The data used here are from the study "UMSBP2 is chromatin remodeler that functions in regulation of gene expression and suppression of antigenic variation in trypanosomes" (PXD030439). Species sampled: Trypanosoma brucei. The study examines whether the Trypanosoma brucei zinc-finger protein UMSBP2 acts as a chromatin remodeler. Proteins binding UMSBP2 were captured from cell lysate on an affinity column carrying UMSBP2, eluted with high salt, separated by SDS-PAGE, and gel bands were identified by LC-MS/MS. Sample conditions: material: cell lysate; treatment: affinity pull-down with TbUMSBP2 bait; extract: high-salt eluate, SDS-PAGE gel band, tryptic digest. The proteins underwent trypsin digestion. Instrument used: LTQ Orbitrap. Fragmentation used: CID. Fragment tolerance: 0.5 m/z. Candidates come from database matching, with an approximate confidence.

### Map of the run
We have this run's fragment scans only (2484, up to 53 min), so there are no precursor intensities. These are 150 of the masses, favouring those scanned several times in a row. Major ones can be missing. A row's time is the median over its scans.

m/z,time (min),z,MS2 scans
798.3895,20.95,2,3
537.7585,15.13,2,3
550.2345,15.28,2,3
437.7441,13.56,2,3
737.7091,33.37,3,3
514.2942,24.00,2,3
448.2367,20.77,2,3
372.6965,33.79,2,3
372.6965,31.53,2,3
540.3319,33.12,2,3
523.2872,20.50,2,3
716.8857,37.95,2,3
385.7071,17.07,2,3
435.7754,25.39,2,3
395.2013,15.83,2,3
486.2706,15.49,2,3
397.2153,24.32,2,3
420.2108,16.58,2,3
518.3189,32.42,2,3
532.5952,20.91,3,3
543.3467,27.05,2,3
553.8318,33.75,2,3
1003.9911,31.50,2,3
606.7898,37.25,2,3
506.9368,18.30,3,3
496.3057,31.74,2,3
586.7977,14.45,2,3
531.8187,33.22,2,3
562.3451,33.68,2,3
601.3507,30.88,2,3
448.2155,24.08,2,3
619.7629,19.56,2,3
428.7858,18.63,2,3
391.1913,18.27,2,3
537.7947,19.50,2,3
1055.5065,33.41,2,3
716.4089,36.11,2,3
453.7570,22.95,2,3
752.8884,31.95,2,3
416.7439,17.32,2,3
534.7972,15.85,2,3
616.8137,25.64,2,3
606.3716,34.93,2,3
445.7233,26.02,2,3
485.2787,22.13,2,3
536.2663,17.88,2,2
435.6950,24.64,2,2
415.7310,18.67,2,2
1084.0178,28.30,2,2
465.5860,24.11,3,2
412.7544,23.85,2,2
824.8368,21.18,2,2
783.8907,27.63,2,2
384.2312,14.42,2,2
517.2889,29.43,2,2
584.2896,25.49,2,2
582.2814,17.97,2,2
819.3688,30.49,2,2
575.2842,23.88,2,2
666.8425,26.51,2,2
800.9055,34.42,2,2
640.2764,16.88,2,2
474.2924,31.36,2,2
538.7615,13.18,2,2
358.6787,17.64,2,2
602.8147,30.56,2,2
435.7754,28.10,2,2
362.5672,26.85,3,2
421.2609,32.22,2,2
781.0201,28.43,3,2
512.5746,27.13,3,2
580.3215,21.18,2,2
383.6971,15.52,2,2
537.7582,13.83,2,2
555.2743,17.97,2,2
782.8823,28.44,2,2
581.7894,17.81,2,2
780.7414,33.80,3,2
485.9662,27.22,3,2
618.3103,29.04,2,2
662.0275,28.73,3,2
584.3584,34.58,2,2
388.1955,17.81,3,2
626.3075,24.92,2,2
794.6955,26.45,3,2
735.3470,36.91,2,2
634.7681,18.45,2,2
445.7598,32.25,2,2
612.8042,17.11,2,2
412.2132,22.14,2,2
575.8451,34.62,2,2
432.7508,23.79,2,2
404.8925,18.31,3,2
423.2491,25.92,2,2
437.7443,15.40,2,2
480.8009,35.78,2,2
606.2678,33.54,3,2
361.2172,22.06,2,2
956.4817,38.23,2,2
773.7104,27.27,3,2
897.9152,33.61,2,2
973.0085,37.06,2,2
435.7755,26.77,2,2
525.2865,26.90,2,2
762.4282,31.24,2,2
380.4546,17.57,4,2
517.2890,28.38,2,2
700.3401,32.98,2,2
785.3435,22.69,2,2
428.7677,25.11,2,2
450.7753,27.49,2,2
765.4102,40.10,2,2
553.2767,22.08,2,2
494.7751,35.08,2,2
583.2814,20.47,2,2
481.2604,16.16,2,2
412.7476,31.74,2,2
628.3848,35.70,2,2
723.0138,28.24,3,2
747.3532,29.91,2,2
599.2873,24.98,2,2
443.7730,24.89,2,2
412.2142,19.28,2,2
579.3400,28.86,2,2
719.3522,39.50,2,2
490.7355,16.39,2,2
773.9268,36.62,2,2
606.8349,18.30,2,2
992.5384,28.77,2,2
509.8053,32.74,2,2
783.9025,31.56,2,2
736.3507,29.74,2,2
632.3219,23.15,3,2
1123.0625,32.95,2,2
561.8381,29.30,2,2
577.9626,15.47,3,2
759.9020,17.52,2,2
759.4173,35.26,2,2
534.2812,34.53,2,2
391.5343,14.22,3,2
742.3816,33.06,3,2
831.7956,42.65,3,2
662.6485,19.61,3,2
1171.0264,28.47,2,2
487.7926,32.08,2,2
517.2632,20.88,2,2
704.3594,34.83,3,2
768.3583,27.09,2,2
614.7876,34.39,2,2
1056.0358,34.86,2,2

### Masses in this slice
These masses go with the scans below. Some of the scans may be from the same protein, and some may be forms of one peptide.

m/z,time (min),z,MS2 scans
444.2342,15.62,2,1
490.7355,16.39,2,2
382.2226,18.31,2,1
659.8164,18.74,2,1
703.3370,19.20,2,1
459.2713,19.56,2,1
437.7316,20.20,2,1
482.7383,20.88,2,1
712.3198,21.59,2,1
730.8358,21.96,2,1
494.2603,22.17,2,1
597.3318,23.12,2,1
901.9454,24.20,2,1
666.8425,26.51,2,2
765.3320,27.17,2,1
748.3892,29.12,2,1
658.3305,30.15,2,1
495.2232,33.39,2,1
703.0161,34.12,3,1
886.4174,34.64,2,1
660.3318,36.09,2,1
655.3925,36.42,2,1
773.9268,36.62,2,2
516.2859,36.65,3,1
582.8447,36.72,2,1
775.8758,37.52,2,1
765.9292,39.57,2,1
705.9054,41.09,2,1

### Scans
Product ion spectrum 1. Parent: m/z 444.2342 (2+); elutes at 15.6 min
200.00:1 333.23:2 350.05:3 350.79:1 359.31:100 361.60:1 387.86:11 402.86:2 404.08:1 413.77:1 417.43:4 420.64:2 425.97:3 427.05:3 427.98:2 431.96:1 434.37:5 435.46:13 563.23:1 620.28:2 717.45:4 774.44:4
What each peak is:
333.23 → y3
434.37 → y4
620.28 → y6
717.45 → y7
359.31 → y7^2+
774.44 → y8
387.86 → y8^2+
417.43 → y4-NH3
435.46 → precursor-H2O^2+
Proposed peptide: LGPGETSAR
Assignment confidence: 99%

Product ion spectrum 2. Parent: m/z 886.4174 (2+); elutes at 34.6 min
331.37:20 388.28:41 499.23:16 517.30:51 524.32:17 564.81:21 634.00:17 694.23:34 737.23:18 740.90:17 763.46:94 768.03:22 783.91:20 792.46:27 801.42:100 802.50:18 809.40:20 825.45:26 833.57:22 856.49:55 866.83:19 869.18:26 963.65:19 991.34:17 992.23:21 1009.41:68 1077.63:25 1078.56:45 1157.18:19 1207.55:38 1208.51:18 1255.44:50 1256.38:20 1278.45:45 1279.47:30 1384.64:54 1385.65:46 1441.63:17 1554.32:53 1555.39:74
What each peak is:
388.28 → y4
517.30 → y5
763.46 → y7
963.65 → y9
1078.56 → y10
1207.55 → y11
1278.45 → y12
1441.63 → y13
801.42 → y14^2+
694.23 → b6
809.40 → b7
1009.41 → b9
1255.44 → b11
1384.64 → b12
499.23 → y5-H2O
792.46 → y14-H2O^2+
991.34 → b9-H2O
331.37 → y3 or b3
1208.51 → y11 M+1
1256.38 → b11 M+1
1279.47 → y12 M+1
1385.65 → b12 M+1
Proposed peptide: AVC[Carbamidomethyl]YAEDAEFVEGIAK
Assignment confidence: 99%

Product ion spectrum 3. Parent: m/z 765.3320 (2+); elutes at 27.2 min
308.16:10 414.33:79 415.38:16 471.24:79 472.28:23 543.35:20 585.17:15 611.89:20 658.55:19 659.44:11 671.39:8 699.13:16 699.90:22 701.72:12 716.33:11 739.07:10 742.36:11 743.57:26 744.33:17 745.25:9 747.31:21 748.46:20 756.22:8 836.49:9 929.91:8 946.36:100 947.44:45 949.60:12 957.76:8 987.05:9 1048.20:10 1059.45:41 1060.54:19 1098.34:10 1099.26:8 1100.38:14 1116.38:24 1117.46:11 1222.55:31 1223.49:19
What each peak is:
414.33 → y4
543.35 → y5
946.36 → y8
1059.45 → y9
1222.55 → y10
611.89 → y10^2+
308.16 → b2
471.24 → b3
744.33 → b5
1116.38 → b8
716.33 → a5
756.22 → precursor-H2O^2+
415.38 → y4 M+1
472.28 → b3 M+1
745.25 → b5 M+1
947.44 → y8 M+1
1060.54 → y9 M+1
1117.46 → b8 M+1
1223.49 → y10 M+1
Proposed peptide: C[Carbamidomethyl]FYIC[Carbamidomethyl]QDEPAAR
Assignment confidence: 99%

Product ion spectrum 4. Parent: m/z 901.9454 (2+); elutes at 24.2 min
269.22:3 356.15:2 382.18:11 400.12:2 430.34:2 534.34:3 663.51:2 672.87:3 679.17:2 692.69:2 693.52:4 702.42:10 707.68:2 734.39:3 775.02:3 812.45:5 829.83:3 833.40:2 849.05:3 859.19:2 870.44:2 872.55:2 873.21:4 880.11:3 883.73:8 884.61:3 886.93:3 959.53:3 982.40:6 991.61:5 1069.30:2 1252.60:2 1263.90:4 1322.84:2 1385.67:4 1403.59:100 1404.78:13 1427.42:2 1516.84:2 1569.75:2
What each peak is:
534.34 → y6
734.39 → y8
833.40 → y9
991.61 → y11
1403.59 → y15
702.42 → y15^2+
1516.84 → y16
812.45 → b8
1569.75 → b17
872.55 → y10-H2O
1385.67 → y15-H2O
693.52 → y15-H2O^2+
269.22 → b3-H2O
382.18 → b4-H2O
1252.60 → b13-NH3
1404.78 → y15 M+1
Proposed peptide: GQTIPEADTGVAEASAASK
Assignment confidence: 99%

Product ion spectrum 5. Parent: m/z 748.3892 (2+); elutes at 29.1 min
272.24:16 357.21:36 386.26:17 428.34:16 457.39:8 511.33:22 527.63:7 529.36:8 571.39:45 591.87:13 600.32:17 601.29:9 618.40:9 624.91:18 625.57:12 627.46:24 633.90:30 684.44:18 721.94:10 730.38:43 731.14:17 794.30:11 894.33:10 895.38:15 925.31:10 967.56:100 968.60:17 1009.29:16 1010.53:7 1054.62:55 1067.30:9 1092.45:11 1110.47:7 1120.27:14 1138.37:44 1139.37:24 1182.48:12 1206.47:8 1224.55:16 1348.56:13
What each peak is:
272.24 → y2
386.26 → y3
457.39 → y4
571.39 → y5
684.44 → y6
967.56 → y8
1054.62 → y9
527.63 → y9^2+
591.87 → y10^2+
627.46 → y11^2+
529.36 → b5
1110.47 → b10
1224.55 → b11
618.40 → y11-H2O^2+
511.33 → b5-H2O
1206.47 → b11-H2O
968.60 → y8 M+1
Proposed peptide: ELAQSPWINANPR
Assignment confidence: 99%

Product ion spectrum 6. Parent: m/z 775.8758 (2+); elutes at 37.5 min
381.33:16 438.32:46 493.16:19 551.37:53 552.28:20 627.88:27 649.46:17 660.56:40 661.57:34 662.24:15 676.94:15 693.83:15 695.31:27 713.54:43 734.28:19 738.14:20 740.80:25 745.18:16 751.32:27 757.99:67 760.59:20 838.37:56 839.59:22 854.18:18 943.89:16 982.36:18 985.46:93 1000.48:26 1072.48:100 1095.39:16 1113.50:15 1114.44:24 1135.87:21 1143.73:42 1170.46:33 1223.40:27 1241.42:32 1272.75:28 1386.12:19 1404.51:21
What each peak is:
381.33 → y3
438.32 → y4
551.37 → y5
751.32 → y7
838.37 → y8
985.46 → y9
493.16 → y9^2+
1072.48 → y10
1143.73 → y11
1272.75 → y12
1000.48 → b9
1113.50 → b10
1170.46 → b11
1241.42 → b12
1404.51 → b13
734.28 → y7-NH3
627.88 → y12-H2O^2+
695.31 → b6-H2O
982.36 → b9-H2O
1095.39 → b10-H2O
1223.40 → b12-H2O
552.28 → y5 M+1
Proposed peptide: YDEASFSSLLGAYK
Assignment confidence: 99%

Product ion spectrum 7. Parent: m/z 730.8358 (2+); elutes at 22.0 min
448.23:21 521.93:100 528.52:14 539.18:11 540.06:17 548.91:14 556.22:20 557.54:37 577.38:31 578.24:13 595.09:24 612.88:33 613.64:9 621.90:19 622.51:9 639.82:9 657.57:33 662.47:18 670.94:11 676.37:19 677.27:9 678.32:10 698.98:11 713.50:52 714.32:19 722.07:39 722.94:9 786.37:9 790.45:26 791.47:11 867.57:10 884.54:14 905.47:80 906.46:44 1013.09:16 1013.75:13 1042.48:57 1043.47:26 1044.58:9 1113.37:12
What each peak is:
448.23 → y3
577.38 → y4
676.37 → y5
790.45 → y6
905.47 → y7
1042.48 → y8
521.93 → y8^2+
557.54 → y9^2+
621.90 → y10^2+
657.57 → y11^2+
556.22 → b5
884.54 → b8
722.07 → precursor-H2O^2+
578.24 → y4 M+1
677.27 → y5 M+1
791.47 → y6 M+1
906.46 → y7 M+1
1043.47 → y8 M+1
Proposed peptide: FAEAHDNVELC[Carbamidomethyl]R
Assignment confidence: 99%

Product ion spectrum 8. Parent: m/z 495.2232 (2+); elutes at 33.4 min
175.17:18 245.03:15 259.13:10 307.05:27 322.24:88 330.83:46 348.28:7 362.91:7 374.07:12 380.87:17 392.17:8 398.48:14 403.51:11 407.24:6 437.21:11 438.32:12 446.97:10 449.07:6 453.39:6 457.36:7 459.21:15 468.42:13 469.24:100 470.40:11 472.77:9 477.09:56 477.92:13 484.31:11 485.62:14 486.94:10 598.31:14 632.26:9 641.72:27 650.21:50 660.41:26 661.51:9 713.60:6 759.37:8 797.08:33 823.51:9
What each peak is:
175.17 → y1
322.24 → y2
469.24 → y3
598.31 → y4
392.17 → b3
348.28 → y5-H2O^2+
259.13 → b2-H2O
374.07 → b3-H2O
650.21 → b5-H2O
470.40 → y3 M+1
Proposed peptide: EFDEFFR
Assignment confidence: 99%

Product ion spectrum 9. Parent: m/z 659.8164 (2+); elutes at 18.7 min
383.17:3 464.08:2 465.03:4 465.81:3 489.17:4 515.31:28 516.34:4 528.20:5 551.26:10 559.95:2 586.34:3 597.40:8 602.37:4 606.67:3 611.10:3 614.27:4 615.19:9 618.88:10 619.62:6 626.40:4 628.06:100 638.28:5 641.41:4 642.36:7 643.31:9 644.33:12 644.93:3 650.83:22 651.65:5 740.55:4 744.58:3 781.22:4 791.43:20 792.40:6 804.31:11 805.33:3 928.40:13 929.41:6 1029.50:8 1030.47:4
What each peak is:
515.31 → y5
644.33 → y6
791.43 → y7
928.40 → y8
1029.50 → y9
551.26 → y10^2+
586.34 → y11^2+
528.20 → b5
804.31 → b7
626.40 → y6-H2O
650.83 → precursor-H2O^2+
516.34 → y5 M+1
792.40 → y7 M+1
805.33 → b7 M+1
929.41 → y8 M+1
1030.47 → y9 M+1
Proposed peptide: M[Oxidation]AATHFEPTAAR
Assignment confidence: 99%

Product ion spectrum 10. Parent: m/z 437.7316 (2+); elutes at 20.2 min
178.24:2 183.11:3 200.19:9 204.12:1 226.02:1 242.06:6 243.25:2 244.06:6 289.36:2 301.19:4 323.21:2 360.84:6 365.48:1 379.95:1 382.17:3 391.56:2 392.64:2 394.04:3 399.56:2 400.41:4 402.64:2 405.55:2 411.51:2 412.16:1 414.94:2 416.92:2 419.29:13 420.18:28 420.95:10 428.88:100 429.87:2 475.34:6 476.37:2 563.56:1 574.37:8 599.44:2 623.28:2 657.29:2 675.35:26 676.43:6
What each peak is:
475.34 → y3
574.37 → y4
675.35 → y5
200.19 → b2
301.19 → b3
400.41 → b4
183.11 → b2-NH3
382.17 → b4-H2O
428.88 → precursor-H2O^2+
476.37 → y3 M+1
676.43 → y5 M+1
Proposed peptide: AQTVWNR
Assignment confidence: 98%

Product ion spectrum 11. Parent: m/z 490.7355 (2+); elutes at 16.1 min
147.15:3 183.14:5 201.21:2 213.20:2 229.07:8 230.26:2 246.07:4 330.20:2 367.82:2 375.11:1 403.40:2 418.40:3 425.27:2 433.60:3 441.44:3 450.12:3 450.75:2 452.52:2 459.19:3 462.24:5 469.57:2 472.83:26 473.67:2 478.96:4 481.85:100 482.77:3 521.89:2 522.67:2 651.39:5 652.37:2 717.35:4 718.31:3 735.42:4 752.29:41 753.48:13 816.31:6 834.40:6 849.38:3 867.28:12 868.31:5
What each peak is:
147.15 → y1
246.07 → y2
651.39 → y5
752.29 → y6
867.28 → y7
330.20 → b3
459.19 → b4
834.40 → b7
849.38 → y7-H2O
717.35 → b6-H2O
816.31 → b7-H2O
481.85 → precursor-H2O^2+
652.37 → y5 M+1
753.48 → y6 M+1
868.31 → y7 M+1
Proposed peptide: IDTEM[Oxidation]EVK
Assignment confidence: 99%

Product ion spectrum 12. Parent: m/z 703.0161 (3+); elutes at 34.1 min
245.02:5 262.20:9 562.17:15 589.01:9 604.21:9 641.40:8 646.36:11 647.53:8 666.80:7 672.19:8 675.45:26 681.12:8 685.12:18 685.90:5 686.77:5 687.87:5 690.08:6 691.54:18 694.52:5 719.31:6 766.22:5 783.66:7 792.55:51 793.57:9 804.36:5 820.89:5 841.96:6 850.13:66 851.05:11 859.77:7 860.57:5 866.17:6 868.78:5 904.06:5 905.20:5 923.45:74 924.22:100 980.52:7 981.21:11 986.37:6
What each peak is:
675.45 → y13^2+
792.55 → y15^2+
850.13 → y16^2+
923.45 → y17^2+
980.52 → y18^2+
262.20 → b2
981.21 → b18^2+
245.02 → b2-NH3
562.17 → y10^2+ or b10^2+
Proposed peptide: FNFDFSGGIHPGQEVTVQK
Assignment confidence: 99%

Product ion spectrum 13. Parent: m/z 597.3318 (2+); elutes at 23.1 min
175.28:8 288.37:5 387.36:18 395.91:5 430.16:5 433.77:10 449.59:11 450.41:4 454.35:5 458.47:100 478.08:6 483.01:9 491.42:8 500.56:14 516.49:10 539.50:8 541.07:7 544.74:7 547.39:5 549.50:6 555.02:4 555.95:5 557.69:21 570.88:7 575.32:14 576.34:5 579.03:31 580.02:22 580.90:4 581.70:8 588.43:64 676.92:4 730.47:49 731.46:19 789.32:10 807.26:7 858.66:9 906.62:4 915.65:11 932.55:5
What each peak is:
175.28 → y1
288.37 → y2
387.36 → y3
500.56 → y4
730.47 → y6
858.66 → y7
915.65 → y8
458.47 → y8^2+
906.62 → b8
449.59 → y8-H2O^2+
575.32 → b5-H2O
789.32 → b7-H2O
588.43 → precursor-H2O^2+
731.46 → y6 M+1
Proposed peptide: YDGKETIVLR
Assignment confidence: 99%

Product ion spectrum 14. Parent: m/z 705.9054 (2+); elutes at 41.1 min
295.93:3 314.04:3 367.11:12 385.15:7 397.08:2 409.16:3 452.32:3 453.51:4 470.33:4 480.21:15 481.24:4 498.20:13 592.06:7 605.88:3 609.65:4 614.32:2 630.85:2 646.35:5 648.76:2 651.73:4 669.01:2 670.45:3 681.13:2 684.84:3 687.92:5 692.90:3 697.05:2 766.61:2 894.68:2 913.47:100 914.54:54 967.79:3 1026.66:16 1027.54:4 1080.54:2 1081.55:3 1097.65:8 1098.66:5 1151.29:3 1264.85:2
What each peak is:
646.35 → y5
913.47 → y8
1026.66 → y9
1097.65 → y10
605.88 → y11^2+
314.04 → b3
385.15 → b4
498.20 → b5
367.11 → b4-H2O
480.21 → b5-H2O
470.33 → a5
697.05 → precursor-H2O^2+
481.24 → b5-H2O M+1
914.54 → y8 M+1
1027.54 → y9 M+1
1098.66 → y10 M+1
Proposed peptide: EALALPAVEWALK
Assignment confidence: 99%

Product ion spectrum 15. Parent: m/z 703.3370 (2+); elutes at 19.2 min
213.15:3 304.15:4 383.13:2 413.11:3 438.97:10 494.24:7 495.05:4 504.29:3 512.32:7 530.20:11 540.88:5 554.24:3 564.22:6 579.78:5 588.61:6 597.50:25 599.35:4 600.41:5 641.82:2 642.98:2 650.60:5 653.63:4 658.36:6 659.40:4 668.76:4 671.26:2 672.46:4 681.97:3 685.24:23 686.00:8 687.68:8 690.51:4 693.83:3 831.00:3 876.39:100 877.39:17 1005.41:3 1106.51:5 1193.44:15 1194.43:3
What each peak is:
304.15 → y2
504.29 → y4
876.39 → y7
438.97 → y7^2+
1005.41 → y8
1106.51 → y9
1193.44 → y10
597.50 → y10^2+
213.15 → b2
530.20 → b5
383.13 → b4-H2O
512.32 → b5-H2O
599.35 → a6
877.39 → y7 M+1
1194.43 → y10 M+1
Proposed peptide: LVSTEPC[Propionamide]TAEER
Assignment confidence: 60%

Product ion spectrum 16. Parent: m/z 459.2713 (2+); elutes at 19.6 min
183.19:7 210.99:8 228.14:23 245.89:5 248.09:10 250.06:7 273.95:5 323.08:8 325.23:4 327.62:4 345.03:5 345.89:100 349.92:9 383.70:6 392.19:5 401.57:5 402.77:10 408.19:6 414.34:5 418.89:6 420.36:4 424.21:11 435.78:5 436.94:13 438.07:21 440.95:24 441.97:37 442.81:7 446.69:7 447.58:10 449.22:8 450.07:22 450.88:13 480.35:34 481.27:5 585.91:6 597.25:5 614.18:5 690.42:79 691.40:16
What each peak is:
480.35 → y4
690.42 → y6
345.89 → y6^2+
402.77 → y7^2+
228.14 → b2
325.23 → b3
438.07 → b4
210.99 → b2-NH3
420.36 → b4-H2O
450.07 → precursor-H2O^2+
481.27 → y4 M+1
691.40 → y6 M+1
Proposed peptide: LNPLPHAR
Assignment confidence: 99%

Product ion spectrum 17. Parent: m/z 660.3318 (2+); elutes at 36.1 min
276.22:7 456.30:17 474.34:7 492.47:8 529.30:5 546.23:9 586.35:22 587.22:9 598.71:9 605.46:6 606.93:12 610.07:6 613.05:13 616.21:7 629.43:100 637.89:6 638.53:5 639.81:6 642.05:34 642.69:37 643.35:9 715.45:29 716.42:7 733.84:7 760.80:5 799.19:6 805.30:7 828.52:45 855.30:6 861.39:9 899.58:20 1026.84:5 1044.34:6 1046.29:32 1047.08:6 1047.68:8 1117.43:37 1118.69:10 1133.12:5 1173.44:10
What each peak is:
276.22 → y2
586.35 → y4
715.45 → y5
828.52 → y6
899.58 → y7
1046.29 → y8
1117.43 → y9
610.07 → y10^2+
492.47 → b5
605.46 → b6
1173.44 → b10
474.34 → b5-H2O
587.22 → y4 M+1
Proposed peptide: TTAFALEYFEK
Assignment confidence: 99%

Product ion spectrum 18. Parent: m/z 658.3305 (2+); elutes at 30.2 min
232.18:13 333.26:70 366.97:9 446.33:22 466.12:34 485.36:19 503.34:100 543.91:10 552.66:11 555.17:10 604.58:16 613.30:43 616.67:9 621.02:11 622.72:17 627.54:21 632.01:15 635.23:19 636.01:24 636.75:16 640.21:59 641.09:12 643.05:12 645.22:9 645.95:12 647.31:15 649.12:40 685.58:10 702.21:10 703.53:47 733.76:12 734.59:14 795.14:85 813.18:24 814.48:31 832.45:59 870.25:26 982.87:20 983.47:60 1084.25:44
What each peak is:
232.18 → y2
333.26 → y3
446.33 → y4
503.34 → y5
703.53 → y7
832.45 → y8
613.30 → b6
983.47 → b10
485.36 → y5-H2O
466.12 → b5-H2O or y9^2+
649.12 → precursor-H2O^2+
Proposed peptide: [Gln->pyro-Glu]-QGESVESLGLTGR
Assignment confidence: 99%

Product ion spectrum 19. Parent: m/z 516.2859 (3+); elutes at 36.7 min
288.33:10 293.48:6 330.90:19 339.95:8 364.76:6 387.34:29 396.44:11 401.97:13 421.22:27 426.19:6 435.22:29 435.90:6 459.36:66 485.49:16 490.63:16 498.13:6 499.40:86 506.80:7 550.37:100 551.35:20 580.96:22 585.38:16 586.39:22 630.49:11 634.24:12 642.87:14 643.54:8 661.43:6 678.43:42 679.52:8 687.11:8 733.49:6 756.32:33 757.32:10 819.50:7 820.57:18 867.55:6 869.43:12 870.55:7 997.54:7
What each peak is:
288.33 → y2
387.34 → y3
550.37 → y4
678.43 → y5
339.95 → y5^2+
396.44 → y6^2+
642.87 → y11^2+
586.39 → b5
756.32 → b7
869.43 → b8
435.22 → b8^2+
997.54 → b9
499.40 → b9^2+
580.96 → b10^2+
630.49 → b11^2+
687.11 → b12^2+
661.43 → y5-NH3
426.19 → b8-H2O^2+
490.63 → b9-H2O^2+ or b9-NH3^2+
551.35 → y4 M+1
679.52 → y5 M+1
757.32 → b7 M+1
870.55 → b8 M+1
Proposed peptide: YVEHGGILQYVLR
Assignment confidence: 99%

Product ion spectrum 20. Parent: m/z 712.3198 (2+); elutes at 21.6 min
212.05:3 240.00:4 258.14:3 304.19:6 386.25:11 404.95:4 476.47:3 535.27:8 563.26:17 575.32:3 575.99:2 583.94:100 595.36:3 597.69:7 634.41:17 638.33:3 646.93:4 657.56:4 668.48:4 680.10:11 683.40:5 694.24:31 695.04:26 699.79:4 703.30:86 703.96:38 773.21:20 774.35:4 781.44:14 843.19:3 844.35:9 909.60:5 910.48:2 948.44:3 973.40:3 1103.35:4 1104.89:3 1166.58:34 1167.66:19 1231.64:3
What each peak is:
304.19 → y2
476.47 → y4
563.26 → y5
634.41 → y6
781.44 → y7
909.60 → y8
535.27 → y9^2+
1166.58 → y10
583.94 → y10^2+
258.14 → b2
948.44 → b8
240.00 → b2-H2O
773.21 → b6-NH3
844.35 → b7-NH3
1103.35 → b10-NH3
1231.64 → b11-H2O
703.30 → precursor-H2O^2+
774.35 → b6-NH3 M+1
910.48 → y8 M+1
1167.66 → y10 M+1
Proposed peptide: QEPC[Carbamidomethyl]QFASATER
Assignment confidence: 99%

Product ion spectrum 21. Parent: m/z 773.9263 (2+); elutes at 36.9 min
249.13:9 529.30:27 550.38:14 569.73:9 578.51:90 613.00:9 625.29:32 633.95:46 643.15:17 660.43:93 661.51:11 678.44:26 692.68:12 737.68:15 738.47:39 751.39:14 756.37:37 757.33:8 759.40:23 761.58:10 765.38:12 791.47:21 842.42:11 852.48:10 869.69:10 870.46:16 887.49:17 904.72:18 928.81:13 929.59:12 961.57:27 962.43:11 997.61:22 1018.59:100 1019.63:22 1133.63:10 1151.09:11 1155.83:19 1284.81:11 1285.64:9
The same neutral mass as scan 19, at another charge and at about the same time. The peaks in common include scan 19's b7, b8, b9, y4 and y5.
What each peak is:
550.38 → y4
678.44 → y5
791.47 → y6
904.72 → y7
961.57 → y8
1018.59 → y9
1155.83 → y10
578.51 → y10^2+
1284.81 → y11
692.68 → y12^2+
529.30 → b4
756.37 → b7
869.69 → b8
997.61 → b9
660.43 → y5-H2O
887.49 → y7-NH3
633.95 → y11-H2O^2+
625.29 → b6-H2O
738.47 → b7-H2O
643.15 → b6 or y11^2+
661.51 → y5-H2O M+1
757.33 → b7 M+1
962.43 → y8 M+1
1019.63 → y9 M+1
1285.64 → y11 M+1
Proposed peptide: YVEHGGILQYVLR
Assignment confidence: 99%

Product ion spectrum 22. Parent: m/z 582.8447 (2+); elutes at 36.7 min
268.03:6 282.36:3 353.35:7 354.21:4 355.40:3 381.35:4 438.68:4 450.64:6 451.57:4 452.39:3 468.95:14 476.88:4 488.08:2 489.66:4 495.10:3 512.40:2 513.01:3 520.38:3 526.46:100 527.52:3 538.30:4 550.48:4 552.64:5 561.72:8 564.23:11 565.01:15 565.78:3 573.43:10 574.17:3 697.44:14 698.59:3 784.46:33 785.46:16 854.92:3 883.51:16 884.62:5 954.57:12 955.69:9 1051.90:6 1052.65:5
What each peak is:
550.48 → y4
697.44 → y5
784.46 → y6
883.51 → y7
954.57 → y8
526.46 → y9^2+
282.36 → b3
381.35 → b4
468.95 → y8-H2O^2+
353.35 → a4
698.59 → y5 M+1
785.46 → y6 M+1
884.62 → y7 M+1
955.69 → y8 M+1
Proposed peptide: IPAVSFVYLR
Assignment confidence: 99%

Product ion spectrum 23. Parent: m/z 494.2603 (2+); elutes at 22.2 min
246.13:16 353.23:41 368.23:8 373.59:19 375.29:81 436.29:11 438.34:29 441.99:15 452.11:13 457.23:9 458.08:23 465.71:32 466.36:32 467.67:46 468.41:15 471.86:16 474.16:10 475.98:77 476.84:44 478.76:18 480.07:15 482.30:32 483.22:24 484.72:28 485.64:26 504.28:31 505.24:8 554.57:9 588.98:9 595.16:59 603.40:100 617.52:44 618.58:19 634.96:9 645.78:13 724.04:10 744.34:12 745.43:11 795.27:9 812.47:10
What each peak is:
246.13 → y2
375.29 → y3
504.28 → y4
617.52 → y5
353.23 → b3-H2O
466.36 → b4-H2O
505.24 → y4 M+1
618.58 → y5 M+1
Proposed peptide: EIQLEEAR
Assignment confidence: 99%

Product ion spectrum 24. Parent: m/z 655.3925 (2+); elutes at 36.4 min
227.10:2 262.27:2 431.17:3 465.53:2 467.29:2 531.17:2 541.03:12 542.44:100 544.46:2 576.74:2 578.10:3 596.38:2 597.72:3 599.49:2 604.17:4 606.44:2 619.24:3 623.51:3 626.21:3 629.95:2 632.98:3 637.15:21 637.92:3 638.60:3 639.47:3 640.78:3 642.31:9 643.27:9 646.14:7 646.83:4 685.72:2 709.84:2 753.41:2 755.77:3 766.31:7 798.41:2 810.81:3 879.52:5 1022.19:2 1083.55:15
What each peak is:
431.17 → y4
544.46 → y5
643.27 → y6
1083.55 → y10
542.44 → y10^2+
227.10 → b2
766.31 → b7
879.52 → b8
Proposed peptide: ILPEDVVLNIGK
Assignment confidence: 90%

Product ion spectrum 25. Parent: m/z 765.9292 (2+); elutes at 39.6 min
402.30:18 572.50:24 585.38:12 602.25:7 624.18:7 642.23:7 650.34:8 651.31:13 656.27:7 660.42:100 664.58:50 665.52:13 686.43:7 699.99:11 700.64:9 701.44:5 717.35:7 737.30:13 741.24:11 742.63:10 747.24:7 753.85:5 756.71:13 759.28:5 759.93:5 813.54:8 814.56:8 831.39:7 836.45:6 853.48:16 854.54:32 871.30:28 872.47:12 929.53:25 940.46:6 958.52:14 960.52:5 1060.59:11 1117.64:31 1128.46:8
What each peak is:
660.42 → y5
872.47 → y7
929.53 → y8
1060.59 → y9
1117.64 → y10
602.25 → b6
585.38 → b6-NH3
642.23 → b7-NH3
853.48 → b9-H2O
940.46 → a10
756.71 → precursor-H2O^2+
Proposed peptide: SNLVGMGIVPLQFR
Assignment confidence: 99%

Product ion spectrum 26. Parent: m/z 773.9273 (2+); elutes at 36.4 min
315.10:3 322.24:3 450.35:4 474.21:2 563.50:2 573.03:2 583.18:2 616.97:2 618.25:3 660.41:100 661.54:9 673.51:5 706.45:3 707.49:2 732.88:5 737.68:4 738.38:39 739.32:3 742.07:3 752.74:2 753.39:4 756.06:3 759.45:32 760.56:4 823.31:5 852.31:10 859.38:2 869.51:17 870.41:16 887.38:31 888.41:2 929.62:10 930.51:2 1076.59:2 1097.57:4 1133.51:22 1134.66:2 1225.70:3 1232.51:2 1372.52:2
Against scan 25, the neutral mass is about 16.00 Da heavier. Recurring here: scan 25's y5 and y8. Moved by the same mass: that scan's b6 to 618.25, y9 to 1076.59, y10 to 1133.51.
What each peak is:
322.24 → y2
450.35 → y3
660.41 → y5
759.45 → y6
929.62 → y8
1076.59 → y9
1133.51 → y10
616.97 → y11^2+
673.51 → y12^2+
315.10 → b3
618.25 → b6
887.38 → b9
1097.57 → b11
1225.70 → b12
869.51 → b9-H2O
859.38 → a9
661.54 → y5 M+1
760.56 → y6 M+1
888.41 → b9 M+1
930.51 → y8 M+1
1134.66 → y10 M+1
Proposed peptide: SNLVGM[Oxidation]GIVPLQFR
Assignment confidence: 99%

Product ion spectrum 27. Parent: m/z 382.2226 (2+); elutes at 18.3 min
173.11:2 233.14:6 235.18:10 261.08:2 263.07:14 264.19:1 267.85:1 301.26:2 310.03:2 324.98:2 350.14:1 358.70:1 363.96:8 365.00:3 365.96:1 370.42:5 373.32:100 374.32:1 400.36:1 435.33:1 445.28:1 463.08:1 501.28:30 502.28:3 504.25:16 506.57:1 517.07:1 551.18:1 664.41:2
What each peak is:
301.26 → y3
501.28 → y5
263.07 → b2
363.96 → b3
235.18 → a2
373.32 → precursor-H2O^2+
502.28 → y5 M+1
Proposed peptide: VYTVPGK
Assignment confidence: 95%

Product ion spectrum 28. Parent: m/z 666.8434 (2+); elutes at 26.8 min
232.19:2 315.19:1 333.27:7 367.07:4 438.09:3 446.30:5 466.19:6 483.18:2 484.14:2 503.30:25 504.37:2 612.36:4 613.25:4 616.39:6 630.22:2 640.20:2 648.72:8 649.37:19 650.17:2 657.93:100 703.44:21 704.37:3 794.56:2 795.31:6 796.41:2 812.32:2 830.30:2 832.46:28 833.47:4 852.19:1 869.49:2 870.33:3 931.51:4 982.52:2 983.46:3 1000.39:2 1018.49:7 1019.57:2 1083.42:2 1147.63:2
Against scan 18, the neutral mass is about 17.03 Da heavier. The peaks in common include that scan's y2, y3, y4, y5, y7 and y8. Shifted by that mass: that scan's b6 to 630.22, b10 to 1000.39.
What each peak is:
232.19 → y2
333.27 → y3
446.30 → y4
503.30 → y5
616.39 → y6
703.44 → y7
832.46 → y8
931.51 → y9
466.19 → y9^2+
1018.49 → y10
1147.63 → y11
630.22 → b6
830.30 → b8
1000.39 → b10
483.18 → b5-H2O
612.36 → b6-H2O
613.25 → b6-NH3
812.32 → b8-H2O
869.49 → b9-H2O
870.33 → b9-NH3
982.52 → b10-H2O
983.46 → b10-NH3
657.93 → precursor-H2O^2+
504.37 → y5 M+1
704.37 → y7 M+1
833.47 → y8 M+1
1019.57 → y10 M+1
Proposed peptide: QGESVESLGLTGR
Assignment confidence: 99%

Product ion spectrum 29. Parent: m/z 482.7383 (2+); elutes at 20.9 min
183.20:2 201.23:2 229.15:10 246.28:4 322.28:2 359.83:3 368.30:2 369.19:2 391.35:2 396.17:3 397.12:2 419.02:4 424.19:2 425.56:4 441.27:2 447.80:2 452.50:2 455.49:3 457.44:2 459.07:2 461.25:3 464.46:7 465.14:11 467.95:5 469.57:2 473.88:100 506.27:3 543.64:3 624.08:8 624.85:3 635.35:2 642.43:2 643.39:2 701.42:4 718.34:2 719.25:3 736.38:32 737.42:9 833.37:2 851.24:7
Against scan 11, this peptide measures about 15.99 Da lighter. Recurring here: scan 11's b4 and y2. Shifted by that mass: scan 11's y6 to 736.38.
What each peak is:
246.28 → y2
506.27 → y4
736.38 → y6
229.15 → b2
459.07 → b4
718.34 → y6-H2O
833.37 → y7-H2O
701.42 → b6-H2O
473.88 → precursor-H2O^2+
737.42 → y6 M+1
Proposed peptide: IDTEMEVK
Assignment confidence: 99%

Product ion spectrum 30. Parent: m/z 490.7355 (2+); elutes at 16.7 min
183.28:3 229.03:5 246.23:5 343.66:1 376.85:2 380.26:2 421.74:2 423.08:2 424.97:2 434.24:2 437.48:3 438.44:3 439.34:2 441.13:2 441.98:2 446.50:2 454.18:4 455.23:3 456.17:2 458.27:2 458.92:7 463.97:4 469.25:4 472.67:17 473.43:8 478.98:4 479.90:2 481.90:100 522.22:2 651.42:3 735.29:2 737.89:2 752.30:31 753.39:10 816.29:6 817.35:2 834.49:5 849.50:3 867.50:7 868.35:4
Same precursor as scan 11. Recurring here: scan 11's b7, y2, y5, y6 and y7.
What each peak is:
246.23 → y2
522.22 → y4
651.42 → y5
752.30 → y6
867.50 → y7
434.24 → y7^2+
229.03 → b2
834.49 → b7
849.50 → y7-H2O
816.29 → b7-H2O
481.90 → precursor-H2O^2+
753.39 → y6 M+1
817.35 → b7-H2O M+1
868.35 → y7 M+1
Proposed peptide: IDTEM[Oxidation]EVK
Assignment confidence: 99%

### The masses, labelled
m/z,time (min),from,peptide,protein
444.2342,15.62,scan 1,LGPGETSAR,Tb03.48K5.390
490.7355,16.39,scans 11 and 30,IDTEM[Oxidation]EVK,Aconitate hydratase (Q388J9)
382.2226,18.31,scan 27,VYTVPGK,Tb03.48K5.390
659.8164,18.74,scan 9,M[Oxidation]AATHFEPTAAR,Tb03.48K5.390
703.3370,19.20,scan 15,LVSTEPC[Propionamide]TAEER (uncertain),"Tb03.48K5.390, if the peptide is right"
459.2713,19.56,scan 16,LNPLPHAR,Tb03.48K5.390
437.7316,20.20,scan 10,AQTVWNR,Tb03.48K5.390
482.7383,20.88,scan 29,IDTEMEVK,Aconitate hydratase (Q388J9)
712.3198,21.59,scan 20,QEPC[Carbamidomethyl]QFASATER,Tb03.48K5.390
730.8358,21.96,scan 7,FAEAHDNVELC[Carbamidomethyl]R,Tb03.48K5.390
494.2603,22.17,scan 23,EIQLEEAR,Valosin-containing protein homolog (Q38B27)
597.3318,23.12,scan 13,YDGKETIVLR,Tb03.48K5.390
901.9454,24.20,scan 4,GQTIPEADTGVAEASAASK,"phosphatidylinositol-3,5-bisphosphate 3-phosphatase (Q4GYP3)"
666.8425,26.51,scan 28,QGESVESLGLTGR,Aconitate hydratase (Q388J9)
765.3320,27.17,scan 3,C[Carbamidomethyl]FYIC[Carbamidomethyl]QDEPAAR,Tb03.48K5.390
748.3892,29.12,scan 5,ELAQSPWINANPR,Tb03.48K5.390
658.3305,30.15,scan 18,[Gln->pyro-Glu]-QGESVESLGLTGR,Aconitate hydratase (Q388J9)
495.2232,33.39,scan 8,EFDEFFR,Tb03.48K5.390
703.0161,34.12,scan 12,FNFDFSGGIHPGQEVTVQK,Aconitate hydratase (Q388J9)
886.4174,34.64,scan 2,AVC[Carbamidomethyl]YAEDAEFVEGIAK,Tb03.48K5.390
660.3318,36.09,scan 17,TTAFALEYFEK,Tb03.48K5.390
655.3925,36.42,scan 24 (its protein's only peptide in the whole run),ILPEDVVLNIGK,Tb04.2L9.490 (rests on one peptide)
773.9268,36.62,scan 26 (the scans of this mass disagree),SNLVGM[Oxidation]GIVPLQFR,Aconitate hydratase (Q388J9)
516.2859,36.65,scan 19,YVEHGGILQYVLR,Aconitate hydratase (Q388J9)
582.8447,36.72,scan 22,IPAVSFVYLR,"phosphatidylinositol-3,5-bisphosphate 3-phosphatase (Q4GYP3)"
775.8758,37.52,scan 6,YDEASFSSLLGAYK,Tb03.48K5.390
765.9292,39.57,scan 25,SNLVGMGIVPLQFR,Aconitate hydratase (Q388J9)
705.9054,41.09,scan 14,EALALPAVEWALK,Tb03.48K5.390

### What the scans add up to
- Scans 1, 2, 3, 5, 6, 7, 8, 9, 10, 13, 14, 16, 17, 20 and 27: 15 peptides of Aminopeptidase (Tb03.48K5.390, Q582Q6). These scans cover residues 36-45, 128-151, 221-227, 237-247, 470-481, 517-529, 538-551, 667-679, 705-732, 737-752 and 824-838 of its 871 residues. Scan 15 may belong here too.
- Scans 4 and 22: 2 peptides of phosphatidylinositol-3,5-bisphosphate 3-phosphatase (TB927.1.3300, Q4GYP3). These scans cover residues 107-125 and 305-314 of its 872 residues.
- Scans 11, 12, 18, 19, 21, 25, 26, 28, 29 and 30: 5 peptides of Aconitate hydratase (Tb10.61.2880, Q388J9). These scans cover residues 811-837, 840-858 and 870-890 of its 897 residues.